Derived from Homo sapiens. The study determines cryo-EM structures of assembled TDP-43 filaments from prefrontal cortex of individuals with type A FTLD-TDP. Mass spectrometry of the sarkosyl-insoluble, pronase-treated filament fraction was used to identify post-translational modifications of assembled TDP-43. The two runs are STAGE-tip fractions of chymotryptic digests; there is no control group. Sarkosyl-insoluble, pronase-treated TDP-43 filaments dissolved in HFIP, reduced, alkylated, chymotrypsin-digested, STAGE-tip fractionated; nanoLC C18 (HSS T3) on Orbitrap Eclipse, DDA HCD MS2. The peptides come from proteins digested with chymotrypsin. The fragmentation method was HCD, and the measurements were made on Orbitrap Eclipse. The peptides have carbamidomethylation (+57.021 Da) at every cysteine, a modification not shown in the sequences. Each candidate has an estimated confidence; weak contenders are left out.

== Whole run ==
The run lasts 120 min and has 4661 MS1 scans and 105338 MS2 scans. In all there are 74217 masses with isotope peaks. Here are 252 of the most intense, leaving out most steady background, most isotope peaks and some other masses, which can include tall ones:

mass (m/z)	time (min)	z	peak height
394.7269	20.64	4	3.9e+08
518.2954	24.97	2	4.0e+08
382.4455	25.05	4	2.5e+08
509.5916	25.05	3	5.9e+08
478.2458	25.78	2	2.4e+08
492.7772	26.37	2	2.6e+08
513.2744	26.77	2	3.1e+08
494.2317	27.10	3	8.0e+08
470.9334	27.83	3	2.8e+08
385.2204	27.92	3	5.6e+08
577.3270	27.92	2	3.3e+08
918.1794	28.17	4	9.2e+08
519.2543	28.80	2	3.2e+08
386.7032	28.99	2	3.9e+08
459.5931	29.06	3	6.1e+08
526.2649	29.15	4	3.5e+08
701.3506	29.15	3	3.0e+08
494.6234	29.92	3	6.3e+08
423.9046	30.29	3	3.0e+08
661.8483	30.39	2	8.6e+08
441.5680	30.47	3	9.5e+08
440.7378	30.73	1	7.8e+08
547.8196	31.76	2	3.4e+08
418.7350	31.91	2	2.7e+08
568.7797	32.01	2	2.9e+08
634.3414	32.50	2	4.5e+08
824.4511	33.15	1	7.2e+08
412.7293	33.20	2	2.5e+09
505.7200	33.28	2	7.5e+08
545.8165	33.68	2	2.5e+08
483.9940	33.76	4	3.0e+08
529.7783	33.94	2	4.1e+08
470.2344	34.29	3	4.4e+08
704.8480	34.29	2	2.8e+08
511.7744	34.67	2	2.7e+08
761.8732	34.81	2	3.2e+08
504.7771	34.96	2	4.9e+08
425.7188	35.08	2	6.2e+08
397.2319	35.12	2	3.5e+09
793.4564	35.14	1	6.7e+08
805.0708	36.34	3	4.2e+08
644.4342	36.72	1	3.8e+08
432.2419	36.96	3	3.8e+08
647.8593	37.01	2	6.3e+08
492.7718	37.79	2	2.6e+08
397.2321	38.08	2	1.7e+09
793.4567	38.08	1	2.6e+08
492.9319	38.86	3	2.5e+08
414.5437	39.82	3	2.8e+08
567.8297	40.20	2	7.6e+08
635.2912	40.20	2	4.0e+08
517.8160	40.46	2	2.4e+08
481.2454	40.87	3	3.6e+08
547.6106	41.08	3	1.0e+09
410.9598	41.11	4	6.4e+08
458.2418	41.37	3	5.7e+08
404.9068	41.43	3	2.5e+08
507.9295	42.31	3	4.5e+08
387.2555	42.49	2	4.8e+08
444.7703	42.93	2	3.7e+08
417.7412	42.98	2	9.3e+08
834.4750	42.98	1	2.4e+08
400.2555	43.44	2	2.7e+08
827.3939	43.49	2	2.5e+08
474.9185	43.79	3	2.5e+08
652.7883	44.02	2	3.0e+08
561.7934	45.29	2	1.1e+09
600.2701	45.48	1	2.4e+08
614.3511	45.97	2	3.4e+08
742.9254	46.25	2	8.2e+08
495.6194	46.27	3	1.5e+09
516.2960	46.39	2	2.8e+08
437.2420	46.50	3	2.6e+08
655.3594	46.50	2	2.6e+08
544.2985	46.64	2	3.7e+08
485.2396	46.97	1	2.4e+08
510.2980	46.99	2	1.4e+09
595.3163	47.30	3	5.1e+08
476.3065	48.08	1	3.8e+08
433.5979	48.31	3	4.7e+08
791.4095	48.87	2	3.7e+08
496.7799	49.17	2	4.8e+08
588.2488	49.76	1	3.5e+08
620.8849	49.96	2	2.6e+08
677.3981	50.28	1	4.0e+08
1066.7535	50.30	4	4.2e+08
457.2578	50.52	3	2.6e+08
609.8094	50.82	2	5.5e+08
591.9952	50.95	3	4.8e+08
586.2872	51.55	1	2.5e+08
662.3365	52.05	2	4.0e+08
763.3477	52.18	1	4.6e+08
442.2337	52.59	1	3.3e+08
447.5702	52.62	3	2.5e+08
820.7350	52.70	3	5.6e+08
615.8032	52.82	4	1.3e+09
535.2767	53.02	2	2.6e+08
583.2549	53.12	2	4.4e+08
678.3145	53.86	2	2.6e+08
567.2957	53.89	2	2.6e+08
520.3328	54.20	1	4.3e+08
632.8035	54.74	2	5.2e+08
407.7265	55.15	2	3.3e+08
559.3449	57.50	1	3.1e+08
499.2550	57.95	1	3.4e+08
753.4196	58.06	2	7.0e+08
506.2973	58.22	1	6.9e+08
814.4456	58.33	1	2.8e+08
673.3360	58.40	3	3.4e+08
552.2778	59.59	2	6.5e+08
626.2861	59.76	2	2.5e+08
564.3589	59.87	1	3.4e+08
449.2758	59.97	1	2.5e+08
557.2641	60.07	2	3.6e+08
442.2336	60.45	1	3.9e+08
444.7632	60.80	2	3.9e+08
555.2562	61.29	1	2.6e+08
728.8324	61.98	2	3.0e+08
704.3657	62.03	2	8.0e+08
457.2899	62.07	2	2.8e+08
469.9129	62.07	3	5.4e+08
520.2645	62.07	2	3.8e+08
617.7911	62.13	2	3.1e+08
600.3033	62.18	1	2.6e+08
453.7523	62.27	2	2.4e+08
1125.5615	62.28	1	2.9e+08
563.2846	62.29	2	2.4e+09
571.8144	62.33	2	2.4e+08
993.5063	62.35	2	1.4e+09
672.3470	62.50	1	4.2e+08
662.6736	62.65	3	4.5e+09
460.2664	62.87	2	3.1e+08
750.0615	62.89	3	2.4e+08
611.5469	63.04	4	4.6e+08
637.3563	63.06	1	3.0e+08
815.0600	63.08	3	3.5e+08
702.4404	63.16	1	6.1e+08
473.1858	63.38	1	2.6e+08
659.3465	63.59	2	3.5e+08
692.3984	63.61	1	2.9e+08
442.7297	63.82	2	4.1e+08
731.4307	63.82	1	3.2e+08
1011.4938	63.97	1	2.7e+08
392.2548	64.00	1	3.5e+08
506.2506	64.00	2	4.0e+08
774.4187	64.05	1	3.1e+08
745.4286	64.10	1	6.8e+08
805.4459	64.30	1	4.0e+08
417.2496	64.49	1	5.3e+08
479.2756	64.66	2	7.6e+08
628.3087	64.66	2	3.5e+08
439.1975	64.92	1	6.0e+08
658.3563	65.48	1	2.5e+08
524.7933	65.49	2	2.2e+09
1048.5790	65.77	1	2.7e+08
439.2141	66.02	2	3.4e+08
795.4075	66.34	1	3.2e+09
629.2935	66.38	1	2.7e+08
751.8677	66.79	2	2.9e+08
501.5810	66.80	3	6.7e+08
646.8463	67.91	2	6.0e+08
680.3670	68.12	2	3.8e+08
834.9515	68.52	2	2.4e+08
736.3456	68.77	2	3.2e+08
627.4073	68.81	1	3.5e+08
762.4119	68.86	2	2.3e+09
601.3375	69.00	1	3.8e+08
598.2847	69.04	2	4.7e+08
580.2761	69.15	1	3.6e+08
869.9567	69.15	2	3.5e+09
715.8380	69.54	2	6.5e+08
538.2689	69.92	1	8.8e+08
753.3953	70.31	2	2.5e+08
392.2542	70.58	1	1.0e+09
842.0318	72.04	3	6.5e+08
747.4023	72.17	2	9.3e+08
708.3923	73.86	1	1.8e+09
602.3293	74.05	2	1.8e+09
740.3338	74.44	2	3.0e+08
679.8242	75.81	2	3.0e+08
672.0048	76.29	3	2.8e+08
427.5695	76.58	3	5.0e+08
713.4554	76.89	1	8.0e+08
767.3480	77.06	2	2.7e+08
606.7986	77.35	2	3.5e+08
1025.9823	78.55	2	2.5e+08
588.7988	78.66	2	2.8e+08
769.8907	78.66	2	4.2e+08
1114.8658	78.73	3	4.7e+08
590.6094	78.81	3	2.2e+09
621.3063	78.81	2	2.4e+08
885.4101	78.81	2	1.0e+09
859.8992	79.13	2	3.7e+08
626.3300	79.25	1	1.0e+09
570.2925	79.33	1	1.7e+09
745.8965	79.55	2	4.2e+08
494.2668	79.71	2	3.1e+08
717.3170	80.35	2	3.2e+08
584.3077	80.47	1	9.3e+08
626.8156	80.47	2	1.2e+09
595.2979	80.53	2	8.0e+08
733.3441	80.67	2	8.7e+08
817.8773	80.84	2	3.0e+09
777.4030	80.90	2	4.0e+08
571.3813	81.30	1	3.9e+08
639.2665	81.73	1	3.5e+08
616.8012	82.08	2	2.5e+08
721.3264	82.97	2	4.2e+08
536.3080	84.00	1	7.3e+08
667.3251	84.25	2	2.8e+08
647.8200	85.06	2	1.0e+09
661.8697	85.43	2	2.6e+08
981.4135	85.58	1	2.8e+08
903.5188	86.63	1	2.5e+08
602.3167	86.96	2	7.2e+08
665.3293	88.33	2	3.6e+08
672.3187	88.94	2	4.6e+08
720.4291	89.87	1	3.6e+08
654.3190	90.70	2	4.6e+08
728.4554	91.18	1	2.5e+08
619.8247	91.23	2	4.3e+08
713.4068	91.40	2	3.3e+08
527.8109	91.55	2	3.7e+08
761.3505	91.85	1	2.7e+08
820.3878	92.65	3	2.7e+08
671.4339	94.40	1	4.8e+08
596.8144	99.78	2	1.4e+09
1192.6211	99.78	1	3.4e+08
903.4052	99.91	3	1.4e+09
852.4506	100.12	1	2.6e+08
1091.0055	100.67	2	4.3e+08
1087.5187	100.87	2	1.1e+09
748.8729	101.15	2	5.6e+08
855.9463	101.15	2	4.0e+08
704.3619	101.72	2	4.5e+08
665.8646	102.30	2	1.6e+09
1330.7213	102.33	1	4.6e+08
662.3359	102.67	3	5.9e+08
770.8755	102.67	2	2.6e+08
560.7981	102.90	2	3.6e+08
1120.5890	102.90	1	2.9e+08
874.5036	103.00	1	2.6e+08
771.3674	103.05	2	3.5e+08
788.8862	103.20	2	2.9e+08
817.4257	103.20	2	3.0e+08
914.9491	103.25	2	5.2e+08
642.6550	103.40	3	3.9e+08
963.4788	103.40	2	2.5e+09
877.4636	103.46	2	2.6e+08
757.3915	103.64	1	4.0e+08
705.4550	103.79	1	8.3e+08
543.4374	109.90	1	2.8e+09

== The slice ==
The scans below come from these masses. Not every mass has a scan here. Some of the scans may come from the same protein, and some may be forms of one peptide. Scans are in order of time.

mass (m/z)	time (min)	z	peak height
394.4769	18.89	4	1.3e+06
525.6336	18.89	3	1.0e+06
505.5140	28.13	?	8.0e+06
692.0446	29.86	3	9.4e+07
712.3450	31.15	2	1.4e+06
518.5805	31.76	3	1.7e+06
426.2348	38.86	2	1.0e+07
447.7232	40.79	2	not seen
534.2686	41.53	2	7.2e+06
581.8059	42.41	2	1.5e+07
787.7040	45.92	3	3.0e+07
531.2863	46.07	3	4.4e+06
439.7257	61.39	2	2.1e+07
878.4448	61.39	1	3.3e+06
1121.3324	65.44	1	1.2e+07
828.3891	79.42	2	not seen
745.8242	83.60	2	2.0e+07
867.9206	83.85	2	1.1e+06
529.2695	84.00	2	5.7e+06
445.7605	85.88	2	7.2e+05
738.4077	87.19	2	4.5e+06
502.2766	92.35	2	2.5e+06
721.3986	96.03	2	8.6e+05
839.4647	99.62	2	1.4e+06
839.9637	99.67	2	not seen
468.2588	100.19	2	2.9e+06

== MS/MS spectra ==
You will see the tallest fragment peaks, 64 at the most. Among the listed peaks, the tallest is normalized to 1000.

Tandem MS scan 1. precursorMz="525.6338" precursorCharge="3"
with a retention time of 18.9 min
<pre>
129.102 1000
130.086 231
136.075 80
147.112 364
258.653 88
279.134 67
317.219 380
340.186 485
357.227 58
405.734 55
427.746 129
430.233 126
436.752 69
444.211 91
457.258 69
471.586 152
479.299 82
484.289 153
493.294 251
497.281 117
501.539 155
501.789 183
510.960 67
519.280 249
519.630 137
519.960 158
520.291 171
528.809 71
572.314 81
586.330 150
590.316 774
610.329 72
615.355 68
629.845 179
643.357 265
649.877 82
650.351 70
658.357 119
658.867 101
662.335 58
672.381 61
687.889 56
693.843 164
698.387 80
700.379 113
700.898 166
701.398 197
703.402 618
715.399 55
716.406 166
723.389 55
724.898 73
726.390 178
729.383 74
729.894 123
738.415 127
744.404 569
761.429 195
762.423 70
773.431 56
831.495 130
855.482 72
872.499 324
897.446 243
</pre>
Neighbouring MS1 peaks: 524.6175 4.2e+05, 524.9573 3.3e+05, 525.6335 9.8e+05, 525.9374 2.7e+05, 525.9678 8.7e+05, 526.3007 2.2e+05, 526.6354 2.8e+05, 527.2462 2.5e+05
Assignments: y1 at 147.112; y3 at 317.219; y5 at 519.280; y6 at 590.316; y7 at 703.402; y8 at 831.495; y13++ at 687.889; y14++ at 738.415; b3 at 357.227; b5 at 586.330; b6 at 643.357; b7 at 744.404; b8 at 872.499; b8++ at 436.752; b9++ at 493.294; b10++ at 528.809; b12++ at 629.845; b13++ at 658.357; y1-H2O at 129.102; y1-NH3 at 130.086; y6-H2O at 572.314; y14-NH3++ at 729.894; b7-H2O at 726.390; b8-NH3 at 855.482; b8-H2O++ at 427.746; b9-H2O++ at 484.289; a6 at 615.355; a7 at 716.406; precursor-H2O+++ at 519.630; precursor-NH3+++ at 519.960; precursor-NH3+++ 13C at 520.291
Match: VTRTQGTKIASDGLK (0.99)
Protein: Small ribosomal subunit protein eS1 (RPS3A, P61247)

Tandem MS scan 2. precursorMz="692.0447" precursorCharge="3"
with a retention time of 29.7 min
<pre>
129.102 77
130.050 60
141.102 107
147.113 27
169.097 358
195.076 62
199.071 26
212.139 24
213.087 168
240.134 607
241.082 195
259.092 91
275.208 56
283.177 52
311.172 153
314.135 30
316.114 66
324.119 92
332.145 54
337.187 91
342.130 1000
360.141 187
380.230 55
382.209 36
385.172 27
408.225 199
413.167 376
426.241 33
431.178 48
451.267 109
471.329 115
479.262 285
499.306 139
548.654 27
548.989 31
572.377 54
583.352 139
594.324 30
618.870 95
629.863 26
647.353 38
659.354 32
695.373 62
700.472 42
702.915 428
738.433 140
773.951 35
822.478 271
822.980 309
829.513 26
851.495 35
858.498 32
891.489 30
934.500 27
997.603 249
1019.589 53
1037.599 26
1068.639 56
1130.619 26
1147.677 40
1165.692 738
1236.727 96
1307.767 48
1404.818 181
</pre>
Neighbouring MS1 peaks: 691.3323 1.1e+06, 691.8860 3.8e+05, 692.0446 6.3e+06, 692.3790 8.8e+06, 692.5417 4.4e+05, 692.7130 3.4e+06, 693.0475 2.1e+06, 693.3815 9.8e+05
Assignments: y10 at 1037.599; y13++ at 647.353; y10-H2O at 1019.589; b9-H2O++ at 382.209
Match: RAGPAALGSAANHSAALLGRGR (0.45)

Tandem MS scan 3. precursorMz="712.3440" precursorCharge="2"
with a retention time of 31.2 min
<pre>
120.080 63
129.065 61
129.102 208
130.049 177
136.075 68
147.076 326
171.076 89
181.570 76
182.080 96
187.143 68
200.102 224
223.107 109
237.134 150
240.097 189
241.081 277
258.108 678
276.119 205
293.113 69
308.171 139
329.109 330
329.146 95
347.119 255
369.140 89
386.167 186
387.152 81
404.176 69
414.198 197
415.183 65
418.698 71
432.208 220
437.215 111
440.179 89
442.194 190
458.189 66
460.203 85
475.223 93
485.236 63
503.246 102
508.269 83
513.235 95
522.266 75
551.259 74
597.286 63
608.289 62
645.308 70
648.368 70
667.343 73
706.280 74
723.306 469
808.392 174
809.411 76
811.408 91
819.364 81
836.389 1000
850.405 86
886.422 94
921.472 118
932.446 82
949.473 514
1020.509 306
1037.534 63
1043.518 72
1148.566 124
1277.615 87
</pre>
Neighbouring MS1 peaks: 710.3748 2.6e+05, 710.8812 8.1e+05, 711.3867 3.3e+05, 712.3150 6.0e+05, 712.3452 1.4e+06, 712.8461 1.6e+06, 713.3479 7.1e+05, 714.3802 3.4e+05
Assignments: y1 at 147.076; y2 at 276.119; y3 at 404.176; b2 at 237.134; b3 at 308.171; b4 at 437.215; b5 at 551.259; b7 at 723.306; b8 at 836.389; b8++ at 418.698; b9 at 949.473; b10 at 1020.509; b11 at 1148.566; b12 at 1277.615; y1-H2O at 129.065; y1-NH3 at 130.049; y2-H2O at 258.108; y3-H2O at 386.167; y3-NH3 at 387.152; y4-NH3 at 458.189; b7-NH3 at 706.280; b8-NH3 at 819.364; b9-NH3 at 932.446; a8 at 808.392; a9 at 921.472; AQ internal at 200.102; AQE internal at 329.146
Match: VHAENGDLIAQEQ (0.50); alternatively VHAENGDIIAQEQ (0.50)
Protein: Dihydropyrimidinase-related protein 1 (CRMP1, Q14194) (or a close relative)

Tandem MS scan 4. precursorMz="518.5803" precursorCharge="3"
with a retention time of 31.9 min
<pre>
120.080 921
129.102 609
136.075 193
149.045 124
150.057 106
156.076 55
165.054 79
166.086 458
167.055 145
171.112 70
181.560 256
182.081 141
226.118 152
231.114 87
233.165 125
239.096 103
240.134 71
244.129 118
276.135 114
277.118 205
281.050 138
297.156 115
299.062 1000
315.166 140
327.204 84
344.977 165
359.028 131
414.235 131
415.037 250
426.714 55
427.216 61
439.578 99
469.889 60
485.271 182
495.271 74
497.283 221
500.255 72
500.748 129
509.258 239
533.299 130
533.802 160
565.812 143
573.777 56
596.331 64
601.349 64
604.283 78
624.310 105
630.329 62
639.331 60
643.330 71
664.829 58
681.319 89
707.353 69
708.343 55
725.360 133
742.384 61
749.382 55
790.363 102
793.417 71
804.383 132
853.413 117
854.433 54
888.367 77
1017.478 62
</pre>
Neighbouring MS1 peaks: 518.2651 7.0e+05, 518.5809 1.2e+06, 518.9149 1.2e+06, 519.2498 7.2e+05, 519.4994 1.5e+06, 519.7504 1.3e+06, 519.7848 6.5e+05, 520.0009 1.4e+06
Assignments: y1 at 166.086; b2 at 244.129; b3 at 315.166; b4 at 414.235; b5 at 485.271; b10++ at 509.258; b11++ at 573.777; y2-H2O at 276.135; y2-NH3 at 277.118; b2-H2O at 226.118; b3-H2O at 297.156; b10-H2O++ at 500.255; b10-NH3++ at 500.748; immonium F at 120.080
Match: DKAVATGKMDENQF (0.99)
Protein: Dihydropyrimidinase-related protein 1 (CRMP1, Q14194) (or a close relative)

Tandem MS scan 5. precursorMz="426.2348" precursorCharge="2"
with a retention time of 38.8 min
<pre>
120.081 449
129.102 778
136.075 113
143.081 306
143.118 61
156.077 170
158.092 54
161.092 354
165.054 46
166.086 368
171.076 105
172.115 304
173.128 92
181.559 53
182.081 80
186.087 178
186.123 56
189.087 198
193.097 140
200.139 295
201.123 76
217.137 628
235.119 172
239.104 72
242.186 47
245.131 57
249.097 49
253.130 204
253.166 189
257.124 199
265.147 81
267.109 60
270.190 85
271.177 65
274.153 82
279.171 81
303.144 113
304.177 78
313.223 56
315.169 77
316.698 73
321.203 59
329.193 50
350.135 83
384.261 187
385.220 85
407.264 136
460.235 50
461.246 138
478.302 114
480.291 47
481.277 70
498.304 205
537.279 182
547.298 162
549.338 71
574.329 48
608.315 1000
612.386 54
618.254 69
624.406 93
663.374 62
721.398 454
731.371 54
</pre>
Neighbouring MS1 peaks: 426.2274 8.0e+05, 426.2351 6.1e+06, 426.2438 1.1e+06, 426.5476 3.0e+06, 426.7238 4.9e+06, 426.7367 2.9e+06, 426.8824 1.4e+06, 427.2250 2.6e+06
Assignments: y1 at 166.086; y2 at 279.171; y3 at 407.264; y4 at 478.302; y5 at 549.338; b2 at 189.087; b2-H2O at 171.076; a2 at 161.092; immonium F at 120.081
Match: STNAAKIF (0.95)
Protein: Dihydropyrimidinase-related protein 1 (CRMP1, Q14194) (or a close relative)

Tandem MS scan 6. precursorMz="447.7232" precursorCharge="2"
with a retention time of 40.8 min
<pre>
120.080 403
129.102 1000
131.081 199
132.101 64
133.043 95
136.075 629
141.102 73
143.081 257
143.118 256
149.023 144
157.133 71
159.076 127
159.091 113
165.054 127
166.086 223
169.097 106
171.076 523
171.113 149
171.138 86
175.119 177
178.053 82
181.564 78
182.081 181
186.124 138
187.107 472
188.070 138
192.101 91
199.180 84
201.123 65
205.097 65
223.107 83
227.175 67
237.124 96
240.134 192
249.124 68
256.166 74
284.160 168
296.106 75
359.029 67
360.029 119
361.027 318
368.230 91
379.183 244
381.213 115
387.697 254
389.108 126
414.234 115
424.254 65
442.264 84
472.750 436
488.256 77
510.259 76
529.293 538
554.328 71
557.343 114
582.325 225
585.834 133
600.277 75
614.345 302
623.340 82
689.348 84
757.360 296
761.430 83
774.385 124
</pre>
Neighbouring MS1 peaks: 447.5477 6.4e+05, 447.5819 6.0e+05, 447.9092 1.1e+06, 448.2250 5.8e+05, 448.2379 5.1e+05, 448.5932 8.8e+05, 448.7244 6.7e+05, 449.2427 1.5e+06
Assignments: y1 at 166.086; b4 at 414.234; b6 at 582.325; y2-CH4SO at 249.124; a2 at 187.107; a6 at 554.328; immonium F at 120.080
Match: DVKAPAM[Oxidation]F (0.45)
Protein: Small ribosomal subunit protein eS1 (RPS3A, P61247), if the peptide is right

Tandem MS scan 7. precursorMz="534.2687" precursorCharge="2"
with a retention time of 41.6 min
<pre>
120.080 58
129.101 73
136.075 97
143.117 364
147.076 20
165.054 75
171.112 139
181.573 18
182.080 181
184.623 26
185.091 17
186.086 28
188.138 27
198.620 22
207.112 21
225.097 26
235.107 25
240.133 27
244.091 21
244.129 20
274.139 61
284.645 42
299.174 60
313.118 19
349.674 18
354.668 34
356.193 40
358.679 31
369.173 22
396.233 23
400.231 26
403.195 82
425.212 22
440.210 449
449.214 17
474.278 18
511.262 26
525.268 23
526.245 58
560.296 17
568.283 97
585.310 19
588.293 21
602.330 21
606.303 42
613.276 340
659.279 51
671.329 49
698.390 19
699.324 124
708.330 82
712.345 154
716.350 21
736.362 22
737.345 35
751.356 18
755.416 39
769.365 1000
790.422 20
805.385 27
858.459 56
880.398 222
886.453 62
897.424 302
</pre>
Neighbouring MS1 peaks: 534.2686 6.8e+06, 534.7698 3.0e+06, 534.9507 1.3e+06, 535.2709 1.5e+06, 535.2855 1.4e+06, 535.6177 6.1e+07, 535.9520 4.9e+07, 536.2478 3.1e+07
Assignments: y1 at 182.080; y2 at 313.118; y4 at 526.245; y5 at 613.276; y6 at 712.345; y7 at 769.365; y8 at 897.424; y8++ at 449.214; b2 at 171.112; b3 at 299.174; b4 at 356.193; b7 at 698.390; b8 at 755.416; b9 at 886.453; y7-H2O at 751.356; y8-NH3 at 880.398; y8-H2O++ at 440.210; a2 at 143.117; a9 at 858.459; precursor-H2O++ at 525.268; QG internal at 186.086; GVS internal at 244.129; GVSR internal at 400.231; immonium Y at 136.075
Match: GLQGVSRGMY (0.99)
Protein: Dihydropyrimidinase-related protein 1 (CRMP1, Q14194)

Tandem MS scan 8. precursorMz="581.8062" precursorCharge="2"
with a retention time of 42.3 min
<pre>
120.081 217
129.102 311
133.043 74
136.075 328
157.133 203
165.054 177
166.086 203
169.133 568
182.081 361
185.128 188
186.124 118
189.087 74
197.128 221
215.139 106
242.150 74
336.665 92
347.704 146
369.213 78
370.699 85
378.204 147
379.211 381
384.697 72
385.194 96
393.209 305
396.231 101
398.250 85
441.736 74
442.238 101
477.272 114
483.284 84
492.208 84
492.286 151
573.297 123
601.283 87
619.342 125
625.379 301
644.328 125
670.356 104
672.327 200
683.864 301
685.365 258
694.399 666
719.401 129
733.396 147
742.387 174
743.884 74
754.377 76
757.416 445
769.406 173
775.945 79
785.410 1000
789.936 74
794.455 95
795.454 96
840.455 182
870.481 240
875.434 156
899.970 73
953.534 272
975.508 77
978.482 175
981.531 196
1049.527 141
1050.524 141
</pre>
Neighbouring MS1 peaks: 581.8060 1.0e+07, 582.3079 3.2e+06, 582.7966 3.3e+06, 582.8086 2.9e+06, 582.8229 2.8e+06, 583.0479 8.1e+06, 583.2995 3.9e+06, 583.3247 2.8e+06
Assignments: y1 at 182.081; y3 at 378.204; y8 at 978.482; y9 at 1049.527; b2 at 185.128; b3 at 242.150; b4 at 398.250; b6 at 625.379; b7 at 785.410; b7++ at 393.209; b8++ at 441.736; b9 at 981.531; b7-NH3++ at 384.697; a2 at 157.133; a7 at 757.416; a9 at 953.534; precursor-NH3++ at 573.297; immonium C(cam) at 133.043; immonium Y at 136.075; y9 13C at 1050.524
Match: IAGRINCPVY (0.99)
Protein: Dihydropyrimidinase-related protein 1 (CRMP1, Q14194)

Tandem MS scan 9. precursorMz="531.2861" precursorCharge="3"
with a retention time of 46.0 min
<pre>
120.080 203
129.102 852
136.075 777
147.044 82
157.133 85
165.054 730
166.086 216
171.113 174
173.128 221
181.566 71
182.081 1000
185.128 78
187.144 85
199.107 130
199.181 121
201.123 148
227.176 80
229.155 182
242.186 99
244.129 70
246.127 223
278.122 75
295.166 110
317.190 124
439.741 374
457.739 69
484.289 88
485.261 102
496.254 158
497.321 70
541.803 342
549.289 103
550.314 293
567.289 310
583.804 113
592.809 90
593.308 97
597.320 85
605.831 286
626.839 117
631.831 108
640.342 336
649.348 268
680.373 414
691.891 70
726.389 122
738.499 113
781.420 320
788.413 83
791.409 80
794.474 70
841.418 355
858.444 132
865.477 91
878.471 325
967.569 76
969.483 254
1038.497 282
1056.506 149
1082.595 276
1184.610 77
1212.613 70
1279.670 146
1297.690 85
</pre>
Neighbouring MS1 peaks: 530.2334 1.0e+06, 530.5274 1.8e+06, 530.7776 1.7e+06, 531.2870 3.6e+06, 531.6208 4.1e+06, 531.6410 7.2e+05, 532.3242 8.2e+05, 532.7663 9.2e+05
Assignments: y1 at 182.081; y2 at 295.166; b2 at 242.186; b7 at 738.499; b9 at 967.569; b9++ at 484.289; b10 at 1082.595; b10++ at 541.803; b11++ at 605.831; b12 at 1297.690; b12++ at 649.348; b11-NH3++ at 597.320; b12-H2O at 1279.670; b12-H2O++ at 640.342; RIIN internal at 497.321; immonium Y at 136.075
Match: IKGGRIINDDQSLY (0.99)
Protein: Dihydropyrimidinase-related protein 1 (CRMP1, Q14194)

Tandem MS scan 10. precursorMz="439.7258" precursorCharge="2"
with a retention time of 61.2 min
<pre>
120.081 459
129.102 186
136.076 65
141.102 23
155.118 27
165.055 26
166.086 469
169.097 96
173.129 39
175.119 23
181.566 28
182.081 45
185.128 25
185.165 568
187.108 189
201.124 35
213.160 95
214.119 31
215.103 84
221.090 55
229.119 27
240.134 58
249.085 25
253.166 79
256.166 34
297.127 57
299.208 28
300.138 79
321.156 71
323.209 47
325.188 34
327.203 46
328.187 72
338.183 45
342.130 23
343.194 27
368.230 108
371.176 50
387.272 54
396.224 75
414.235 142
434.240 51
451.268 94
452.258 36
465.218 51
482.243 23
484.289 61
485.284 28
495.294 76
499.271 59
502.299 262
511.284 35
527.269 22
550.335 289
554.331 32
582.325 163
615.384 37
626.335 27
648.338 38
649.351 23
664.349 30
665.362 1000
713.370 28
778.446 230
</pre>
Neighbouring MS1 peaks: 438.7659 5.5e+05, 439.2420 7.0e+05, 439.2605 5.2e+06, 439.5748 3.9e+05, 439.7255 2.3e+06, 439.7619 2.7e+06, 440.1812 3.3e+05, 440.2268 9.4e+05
Assignments: y1 at 166.086; y2 at 297.127; y4 at 465.218; y6 at 664.349; b2 at 215.103; b3 at 343.194; b4 at 414.235; b5 at 511.284; b6 at 582.325; b7 at 713.370; b3-H2O at 325.188; b4-H2O at 396.224; a2 at 187.108; a6 at 554.331; APA internal at 240.134; VKA internal at 299.208; PAM internal at 300.138; KAPA internal at 368.230; APAM internal at 371.176; immonium F at 120.081
Match: DVKAPAMF (0.99)
Protein: Small ribosomal subunit protein eS1 (RPS3A, P61247)

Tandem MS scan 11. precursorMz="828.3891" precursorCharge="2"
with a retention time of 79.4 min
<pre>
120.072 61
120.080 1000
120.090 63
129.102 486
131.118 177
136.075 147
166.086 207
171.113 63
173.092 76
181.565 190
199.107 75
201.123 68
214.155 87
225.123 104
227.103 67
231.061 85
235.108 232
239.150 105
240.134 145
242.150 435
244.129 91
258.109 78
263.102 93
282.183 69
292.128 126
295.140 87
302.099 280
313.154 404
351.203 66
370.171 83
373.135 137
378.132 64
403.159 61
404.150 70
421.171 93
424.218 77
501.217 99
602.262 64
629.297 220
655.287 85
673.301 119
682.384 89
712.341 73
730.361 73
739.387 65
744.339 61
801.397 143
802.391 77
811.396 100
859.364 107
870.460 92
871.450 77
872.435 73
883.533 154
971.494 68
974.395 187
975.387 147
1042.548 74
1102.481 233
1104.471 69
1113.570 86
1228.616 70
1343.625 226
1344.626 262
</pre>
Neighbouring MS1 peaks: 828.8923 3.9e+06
Assignments: y1 at 166.086; y2 at 313.154; y9 at 974.395; b2 at 242.150; b6 at 682.384; b8 at 870.460; b9 at 971.494; b10 at 1042.548; b11 at 1113.570; b12 at 1228.616; b13 at 1343.625; b2-NH3 at 225.123; a2 at 214.155; TAA internal at 244.129; AAD internal at 258.109; ADD internal at 302.099; PSQG internal at 370.171; AADD internal at 373.135; DDF internal at 378.132; PSQGMT internal at 602.262; immonium F at 120.080; b13 13C at 1344.626
Match: LQKPSQGMTAADDFF (0.99)
Protein: Dihydropyrimidinase-related protein 1 (CRMP1, Q14194)

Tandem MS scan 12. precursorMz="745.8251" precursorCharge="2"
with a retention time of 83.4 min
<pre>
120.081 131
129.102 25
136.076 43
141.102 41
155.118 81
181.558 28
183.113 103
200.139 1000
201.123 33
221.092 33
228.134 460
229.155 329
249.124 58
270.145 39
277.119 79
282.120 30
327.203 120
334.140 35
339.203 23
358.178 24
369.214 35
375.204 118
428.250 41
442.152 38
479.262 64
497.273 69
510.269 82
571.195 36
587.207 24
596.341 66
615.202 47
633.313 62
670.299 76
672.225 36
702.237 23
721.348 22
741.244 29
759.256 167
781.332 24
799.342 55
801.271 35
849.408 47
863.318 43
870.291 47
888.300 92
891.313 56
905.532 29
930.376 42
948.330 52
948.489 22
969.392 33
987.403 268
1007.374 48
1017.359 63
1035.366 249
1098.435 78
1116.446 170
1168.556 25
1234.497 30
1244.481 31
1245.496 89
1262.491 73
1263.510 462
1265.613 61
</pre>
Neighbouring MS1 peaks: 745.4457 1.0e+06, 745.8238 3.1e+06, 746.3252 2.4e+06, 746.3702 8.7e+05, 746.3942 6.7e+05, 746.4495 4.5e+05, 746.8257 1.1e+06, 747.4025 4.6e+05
Assignments: y2 at 229.155; y5 at 510.269; y6 at 670.299; y7 at 799.342; y8 at 930.376; y9 at 987.403; y10 at 1116.446; y11 at 1263.510; b2 at 228.134; b3 at 375.204; b11 at 1262.491; y7-H2O at 781.332; y9-H2O at 969.392; y10-H2O at 1098.435; y11-H2O at 1245.496; b3-NH3 at 358.178; b11-H2O at 1244.481; a2 at 200.139; a11 at 1234.497; FE-CO internal at 249.124; FE internal at 277.119; HGS internal at 282.120; FEG internal at 334.140; CHGS internal at 442.152; immonium F at 120.081
Match: NIFEGMECHGSPL (0.99)
Protein: Dihydropyrimidinase-related protein 1 (CRMP1, Q14194)

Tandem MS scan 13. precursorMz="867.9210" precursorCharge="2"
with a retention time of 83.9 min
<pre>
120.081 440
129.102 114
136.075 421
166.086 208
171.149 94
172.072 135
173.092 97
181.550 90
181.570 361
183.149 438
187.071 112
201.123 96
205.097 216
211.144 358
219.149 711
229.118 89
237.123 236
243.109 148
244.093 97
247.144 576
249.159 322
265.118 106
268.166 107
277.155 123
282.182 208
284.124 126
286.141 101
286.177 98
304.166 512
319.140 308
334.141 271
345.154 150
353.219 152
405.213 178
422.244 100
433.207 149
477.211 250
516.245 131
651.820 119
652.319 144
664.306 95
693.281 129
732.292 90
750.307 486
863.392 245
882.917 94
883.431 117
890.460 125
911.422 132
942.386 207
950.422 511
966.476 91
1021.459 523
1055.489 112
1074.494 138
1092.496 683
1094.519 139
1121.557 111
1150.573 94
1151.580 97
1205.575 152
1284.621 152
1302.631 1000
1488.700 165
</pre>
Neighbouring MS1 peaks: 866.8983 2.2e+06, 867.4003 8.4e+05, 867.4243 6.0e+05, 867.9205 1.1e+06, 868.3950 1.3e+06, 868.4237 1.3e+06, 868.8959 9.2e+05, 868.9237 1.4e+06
Assignments: y2 at 319.140; y4 at 477.211; y6 at 693.281; y7 at 750.307; y8 at 863.392; y9 at 950.422; y10 at 1021.459; y11 at 1092.496; y12 at 1205.575; y13 at 1302.631; y13++ at 651.820; y15 at 1488.700; b2 at 247.144; b3 at 304.166; b4 at 433.207; y7-H2O at 732.292; y11-H2O at 1074.494; y13-H2O at 1284.621; a2 at 219.149; a4 at 405.213; PI-CO internal at 183.149; GE internal at 187.071; SL internal at 201.123; FG internal at 205.097; PI internal at 211.144; PIA internal at 282.182; GEP internal at 284.124; FGE internal at 334.141; PIAA internal at 353.219; immonium F at 120.081; immonium Y at 136.075; y13++ 13C at 652.319
Match: VFGEPIAASLGTDGTHY (0.99)
Protein: Dihydropyrimidinase-related protein 1 (CRMP1, Q14194)

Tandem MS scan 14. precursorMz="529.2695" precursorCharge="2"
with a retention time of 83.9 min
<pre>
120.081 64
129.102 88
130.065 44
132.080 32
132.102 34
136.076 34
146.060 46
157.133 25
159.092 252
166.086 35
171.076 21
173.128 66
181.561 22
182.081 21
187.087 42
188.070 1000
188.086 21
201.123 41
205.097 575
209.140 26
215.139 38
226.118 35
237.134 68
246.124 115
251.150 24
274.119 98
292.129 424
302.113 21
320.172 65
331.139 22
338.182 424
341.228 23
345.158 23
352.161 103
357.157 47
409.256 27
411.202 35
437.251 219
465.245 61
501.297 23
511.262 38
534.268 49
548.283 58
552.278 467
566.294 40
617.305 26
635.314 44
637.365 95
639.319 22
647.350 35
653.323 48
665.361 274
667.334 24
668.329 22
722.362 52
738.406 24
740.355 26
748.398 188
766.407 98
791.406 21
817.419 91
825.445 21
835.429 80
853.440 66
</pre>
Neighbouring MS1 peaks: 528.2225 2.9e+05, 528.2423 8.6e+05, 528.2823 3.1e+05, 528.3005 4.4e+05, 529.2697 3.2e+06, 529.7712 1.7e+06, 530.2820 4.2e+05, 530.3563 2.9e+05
Assignments: y1 at 205.097; y2 at 292.129; b2 at 201.123; b3 at 338.182; b4 at 437.251; b5 at 552.278; b6 at 665.361; b7 at 766.407; b8 at 853.440; y1-H2O at 187.087; y2-H2O at 274.119; b3-H2O at 320.172; b5-H2O at 534.268; b6-H2O at 647.350; b7-H2O at 748.398; b8-H2O at 835.429; a2 at 173.128; a4 at 409.256; a6 at 637.365; a8 at 825.445; HV-CO internal at 209.140; IT internal at 215.139; HV internal at 237.134; LH internal at 251.150; HVD internal at 352.161; LHVD internal at 465.245; immonium W at 159.092
Match: SLHVDITSW (0.99)
Protein: Dihydropyrimidinase-related protein 1 (CRMP1, Q14194)

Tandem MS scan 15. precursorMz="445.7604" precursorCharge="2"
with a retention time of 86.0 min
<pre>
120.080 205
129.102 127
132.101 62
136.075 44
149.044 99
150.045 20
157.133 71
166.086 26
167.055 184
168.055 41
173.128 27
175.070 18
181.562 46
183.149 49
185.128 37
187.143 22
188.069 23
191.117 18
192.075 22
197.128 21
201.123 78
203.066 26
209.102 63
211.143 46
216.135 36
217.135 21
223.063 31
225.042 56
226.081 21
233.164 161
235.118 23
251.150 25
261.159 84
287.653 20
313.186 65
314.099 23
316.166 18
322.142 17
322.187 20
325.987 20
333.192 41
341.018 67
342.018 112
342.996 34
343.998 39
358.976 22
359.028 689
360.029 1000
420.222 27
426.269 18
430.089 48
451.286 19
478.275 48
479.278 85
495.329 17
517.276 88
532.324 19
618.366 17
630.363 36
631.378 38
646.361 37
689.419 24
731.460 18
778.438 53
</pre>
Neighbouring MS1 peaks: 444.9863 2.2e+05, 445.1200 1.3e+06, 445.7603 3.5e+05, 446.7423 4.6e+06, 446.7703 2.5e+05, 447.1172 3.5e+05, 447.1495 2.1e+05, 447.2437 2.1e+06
Assignments: y2 at 333.192; y3 at 420.222; y4 at 517.276; y5 at 630.363; b2 at 261.159; y2-NH3 at 316.166; a2 at 233.164; immonium F at 120.080
Match: IFLPSKW (0.50)
Protein: Lysosomal-trafficking regulator (LYST, Q99698), if the peptide is right

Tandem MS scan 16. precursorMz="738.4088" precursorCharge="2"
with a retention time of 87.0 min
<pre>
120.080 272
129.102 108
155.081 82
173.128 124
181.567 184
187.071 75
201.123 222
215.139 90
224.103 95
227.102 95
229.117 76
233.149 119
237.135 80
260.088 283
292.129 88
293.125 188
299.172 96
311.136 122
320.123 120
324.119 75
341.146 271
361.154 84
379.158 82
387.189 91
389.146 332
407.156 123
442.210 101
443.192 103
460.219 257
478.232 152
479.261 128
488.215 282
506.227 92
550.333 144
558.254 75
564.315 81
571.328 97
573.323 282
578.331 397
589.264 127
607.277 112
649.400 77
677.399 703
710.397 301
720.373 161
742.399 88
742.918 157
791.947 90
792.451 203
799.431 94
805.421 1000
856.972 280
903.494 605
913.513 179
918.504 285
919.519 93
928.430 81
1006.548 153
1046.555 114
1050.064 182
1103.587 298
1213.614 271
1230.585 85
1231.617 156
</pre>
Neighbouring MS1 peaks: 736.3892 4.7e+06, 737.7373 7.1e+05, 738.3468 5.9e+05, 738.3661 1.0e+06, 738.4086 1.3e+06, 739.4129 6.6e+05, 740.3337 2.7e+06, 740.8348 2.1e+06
Assignments: y6 at 573.323; y8 at 799.431; b4 at 479.261; b5 at 578.331; b6 at 677.399; b8 at 903.494; b12-H2O at 1213.614; a5 at 550.333; a6 at 649.400
Match: IIDHVVPEPGSSLL (0.90)
Protein: Dihydropyrimidinase-related protein 1 (CRMP1, Q14194)

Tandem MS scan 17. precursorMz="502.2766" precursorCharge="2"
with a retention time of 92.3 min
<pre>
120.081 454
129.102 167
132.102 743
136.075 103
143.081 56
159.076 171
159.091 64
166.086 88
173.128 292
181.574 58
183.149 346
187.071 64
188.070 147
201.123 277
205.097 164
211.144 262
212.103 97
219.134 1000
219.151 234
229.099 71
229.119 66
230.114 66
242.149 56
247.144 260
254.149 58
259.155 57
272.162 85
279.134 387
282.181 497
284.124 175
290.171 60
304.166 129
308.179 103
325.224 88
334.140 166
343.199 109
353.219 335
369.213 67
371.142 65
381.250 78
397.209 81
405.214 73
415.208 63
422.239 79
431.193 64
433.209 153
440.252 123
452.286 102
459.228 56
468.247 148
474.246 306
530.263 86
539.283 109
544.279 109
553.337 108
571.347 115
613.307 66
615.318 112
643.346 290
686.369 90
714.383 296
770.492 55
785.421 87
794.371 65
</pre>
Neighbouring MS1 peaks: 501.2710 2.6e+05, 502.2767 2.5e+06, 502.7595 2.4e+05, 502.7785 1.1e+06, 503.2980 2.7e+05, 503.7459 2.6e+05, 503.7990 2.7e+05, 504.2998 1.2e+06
Relative to scan 13, this peptide measures about 731.29 Da lighter. Shared peaks include scan 13's b2, b3 and b4. Moved by the same mass: scan 13's y8 to 132.102 (y1 here), y9 to 219.134 (y2 here), y10 to 290.171 (y3 here), y13 to 571.347 (y6 here).
Assignments: y1 at 132.102; y2 at 219.134; y3 at 290.171; y6 at 571.347; b2 at 247.144; b3 at 304.166; b4 at 433.209; b5 at 530.263; b6 at 643.346; b7 at 714.383; b8 at 785.421; y2-H2O at 201.123; y3-H2O at 272.162; y4-H2O at 343.199; y6-H2O at 553.337; a2 at 219.151; a4 at 405.214; AA internal at 143.081; AS internal at 159.076; PI-CO internal at 183.149; GE internal at 187.071; FG internal at 205.097; PI internal at 211.144; AAS-H2O internal at 212.103; AAS internal at 230.114; PIA internal at 282.181; GEP internal at 284.124; FGE internal at 334.140; PIAA internal at 353.219; GEPI internal at 397.209; FGEP internal at 431.193; PIAAS internal at 440.252; immonium F at 120.081
Match: VFGEPIAASL (0.99)
Protein: Dihydropyrimidinase-related protein 1 (CRMP1, Q14194)

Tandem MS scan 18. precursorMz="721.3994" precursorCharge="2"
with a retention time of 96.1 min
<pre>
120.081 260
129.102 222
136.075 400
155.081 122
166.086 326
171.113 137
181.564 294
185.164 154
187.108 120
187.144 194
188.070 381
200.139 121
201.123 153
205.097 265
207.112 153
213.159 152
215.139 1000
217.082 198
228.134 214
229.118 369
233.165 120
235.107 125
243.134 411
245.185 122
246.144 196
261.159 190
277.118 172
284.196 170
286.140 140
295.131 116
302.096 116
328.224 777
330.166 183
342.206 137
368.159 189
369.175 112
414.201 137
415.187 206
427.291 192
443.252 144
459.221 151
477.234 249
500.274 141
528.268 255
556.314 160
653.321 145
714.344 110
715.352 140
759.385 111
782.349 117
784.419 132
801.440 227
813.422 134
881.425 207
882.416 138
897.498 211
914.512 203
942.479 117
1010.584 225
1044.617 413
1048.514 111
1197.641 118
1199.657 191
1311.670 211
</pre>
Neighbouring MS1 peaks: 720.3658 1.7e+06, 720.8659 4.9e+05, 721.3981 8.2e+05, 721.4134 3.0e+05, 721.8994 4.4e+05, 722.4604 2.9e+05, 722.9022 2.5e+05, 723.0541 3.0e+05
Assignments: y2 at 246.144; y7 at 801.440; y11 at 1199.657; b2 at 243.134; b4 at 415.187; b5 at 528.268; b8 at 897.498; b9 at 1010.584; y2-H2O at 228.134; y2-NH3 at 229.118; y4-H2O at 414.201; y7-NH3 at 784.419; y12-NH3 at 1311.670; a2 at 215.139; a3 at 330.166; GLI internal at 284.196; DGL internal at 286.140; EDG internal at 302.096
Match: LEDGLIKQIGENL (0.99)
Protein: Dihydropyrimidinase-related protein 1 (CRMP1, Q14194)

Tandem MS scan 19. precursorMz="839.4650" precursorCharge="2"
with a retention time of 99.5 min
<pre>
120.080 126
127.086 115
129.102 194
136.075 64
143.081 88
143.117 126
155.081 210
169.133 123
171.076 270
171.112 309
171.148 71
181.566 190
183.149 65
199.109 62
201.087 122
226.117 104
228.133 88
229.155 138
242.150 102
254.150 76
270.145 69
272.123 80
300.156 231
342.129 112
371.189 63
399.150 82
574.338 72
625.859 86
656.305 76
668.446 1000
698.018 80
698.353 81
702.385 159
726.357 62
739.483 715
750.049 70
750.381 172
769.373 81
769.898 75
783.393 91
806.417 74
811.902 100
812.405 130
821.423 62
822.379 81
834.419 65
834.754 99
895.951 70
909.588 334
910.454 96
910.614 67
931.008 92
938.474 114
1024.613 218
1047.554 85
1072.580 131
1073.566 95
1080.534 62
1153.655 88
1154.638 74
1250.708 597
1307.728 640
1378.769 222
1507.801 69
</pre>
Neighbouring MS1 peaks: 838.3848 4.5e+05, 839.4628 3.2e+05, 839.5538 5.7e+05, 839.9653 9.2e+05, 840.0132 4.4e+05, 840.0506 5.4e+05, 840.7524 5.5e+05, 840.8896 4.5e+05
Assignments: y6 at 668.446; y7 at 739.483; y9 at 909.588; y10 at 1024.613; y11 at 1153.655; y12 at 1250.708; y12++ at 625.859; y13 at 1307.728; y14 at 1378.769; y15 at 1507.801; b2 at 171.112; b3 at 300.156; b4 at 371.189; a2 at 143.117; GP-CO internal at 127.086; GP internal at 155.081; AE internal at 201.087; AGP internal at 226.117; AVA internal at 242.150; AEA internal at 272.123; PED internal at 342.129; GPED internal at 399.150
Match: VAEAGPEDAVAPGLRLL (0.99)
Protein: Uncharacterized protein C2orf72 (C2orf72, A6NCS6)

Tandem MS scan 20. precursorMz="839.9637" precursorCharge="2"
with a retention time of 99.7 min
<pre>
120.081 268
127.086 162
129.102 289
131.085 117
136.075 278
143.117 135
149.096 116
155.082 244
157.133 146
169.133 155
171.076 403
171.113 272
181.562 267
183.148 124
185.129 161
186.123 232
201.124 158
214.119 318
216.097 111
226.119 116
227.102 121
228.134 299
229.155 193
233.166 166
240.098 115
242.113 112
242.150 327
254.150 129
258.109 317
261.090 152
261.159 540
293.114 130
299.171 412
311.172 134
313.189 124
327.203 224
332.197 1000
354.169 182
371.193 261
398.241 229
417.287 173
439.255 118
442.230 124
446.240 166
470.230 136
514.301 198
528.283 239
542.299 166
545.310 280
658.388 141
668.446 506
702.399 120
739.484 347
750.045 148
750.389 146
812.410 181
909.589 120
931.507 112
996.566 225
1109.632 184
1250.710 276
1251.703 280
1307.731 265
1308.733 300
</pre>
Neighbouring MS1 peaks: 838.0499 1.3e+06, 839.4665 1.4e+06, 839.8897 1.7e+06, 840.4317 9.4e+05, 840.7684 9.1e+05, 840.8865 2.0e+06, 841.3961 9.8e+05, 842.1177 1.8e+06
Assignments: y6 at 668.446; y7 at 739.484; y9 at 909.589; y12 at 1250.710; y13 at 1307.731; b2 at 171.113; b4 at 371.193; a2 at 143.117; y12 13C at 1251.703; y13 13C at 1308.733
Match: VAEAGPEDAVAPGLRLL at M+1 (0.90)
Protein: Uncharacterized protein C2orf72 (C2orf72, A6NCS6)

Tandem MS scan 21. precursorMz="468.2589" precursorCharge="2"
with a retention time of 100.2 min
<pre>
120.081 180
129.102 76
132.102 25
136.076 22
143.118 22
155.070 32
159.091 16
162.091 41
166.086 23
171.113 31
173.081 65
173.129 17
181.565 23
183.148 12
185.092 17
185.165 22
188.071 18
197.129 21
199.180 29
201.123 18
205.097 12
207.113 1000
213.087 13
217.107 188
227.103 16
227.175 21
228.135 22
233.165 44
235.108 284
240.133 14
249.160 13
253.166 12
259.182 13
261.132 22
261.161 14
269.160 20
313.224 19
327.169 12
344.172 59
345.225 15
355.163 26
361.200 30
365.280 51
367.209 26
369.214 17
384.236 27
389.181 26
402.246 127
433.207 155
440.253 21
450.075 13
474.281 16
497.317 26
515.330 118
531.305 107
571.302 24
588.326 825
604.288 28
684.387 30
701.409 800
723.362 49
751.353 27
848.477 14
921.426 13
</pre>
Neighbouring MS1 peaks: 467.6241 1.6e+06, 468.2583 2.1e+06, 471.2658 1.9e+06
Assignments: y1 at 205.097; y2 at 361.200; y3 at 474.281; y4 at 531.305; y5 at 588.326; y6 at 701.409; y7 at 848.477; b2 at 235.108; y2-NH3 at 344.172; y5-NH3 at 571.302; y6-NH3 at 684.387; a2 at 207.113; LG-CO internal at 143.118; LG internal at 171.113; LGG internal at 228.135; FL-CO internal at 233.165; FL internal at 261.161; GGIR internal at 384.236; immonium F at 120.081; immonium W at 159.091
Match: SFLGGIRW (0.50); alternatively SFIGGIRW (0.50)
Protein: Solute carrier family 35 member C2 (SLC35C2, Q9NQQ7) (or a close relative)

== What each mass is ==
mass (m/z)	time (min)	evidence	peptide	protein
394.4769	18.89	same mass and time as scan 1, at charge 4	VTRTQGTKIASDGLK	RPS3A
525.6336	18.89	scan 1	VTRTQGTKIASDGLK	RPS3A
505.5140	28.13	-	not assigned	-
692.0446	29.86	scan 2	RAGPAALGSAANHSAALLGRGR (only a guess)	-
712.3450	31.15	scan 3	VHAENGDLIAQEQ (I or L uncertain)	CRMP1 (or a close relative)
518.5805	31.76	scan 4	DKAVATGKMDENQF	CRMP1 (or a close relative)
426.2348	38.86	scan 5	STNAAKIF	CRMP1 (or a close relative)
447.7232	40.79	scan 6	DVKAPAM[Oxidation]F (only a guess)	RPS3A, if the peptide is right
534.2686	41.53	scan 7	GLQGVSRGMY	CRMP1
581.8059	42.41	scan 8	IAGRINCPVY	CRMP1
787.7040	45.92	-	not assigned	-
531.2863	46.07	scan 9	IKGGRIINDDQSLY	CRMP1
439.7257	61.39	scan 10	DVKAPAMF	RPS3A
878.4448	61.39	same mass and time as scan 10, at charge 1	DVKAPAMF	RPS3A
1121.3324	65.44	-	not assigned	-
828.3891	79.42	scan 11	LQKPSQGMTAADDFF	CRMP1
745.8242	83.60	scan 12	NIFEGMECHGSPL	CRMP1
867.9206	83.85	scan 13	VFGEPIAASLGTDGTHY	CRMP1
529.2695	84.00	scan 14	SLHVDITSW	CRMP1
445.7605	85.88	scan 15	IFLPSKW (uncertain)	LYST, if the peptide is right
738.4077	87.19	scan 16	IIDHVVPEPGSSLL	CRMP1
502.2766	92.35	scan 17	VFGEPIAASL	CRMP1
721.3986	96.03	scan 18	LEDGLIKQIGENL	CRMP1
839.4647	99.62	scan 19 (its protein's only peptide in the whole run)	VAEAGPEDAVAPGLRLL	C2orf72 (rests on one peptide)
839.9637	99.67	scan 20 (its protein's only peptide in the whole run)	VAEAGPEDAVAPGLRLL at M+1	C2orf72 (rests on one peptide)
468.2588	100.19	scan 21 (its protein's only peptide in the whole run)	SFLGGIRW (I or L uncertain)	SLC35C2 (or a close relative) (rests on one peptide)

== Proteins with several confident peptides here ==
- Scans 1 and 10: 2 peptides of Small ribosomal subunit protein eS1 (RPS3A, P61247). These scans cover residues 32-39 and 49-63 of its 264 residues. Scan 6 may belong here too.
- Scans 3, 4, 5, 7, 8, 9, 11, 12, 13, 14, 16, 17 and 18: 13 peptides of Dihydropyrimidinase-related protein 1 (CRMP1, Q14194). These scans cover residues 19-32, 37-49, 76-90, 104-117, 136-144, 197-209, 242-251, 274-290, 367-380, 385-392, 432-444 and 490-499 of its 572 residues. 3 of the peptides could also come from a close relative.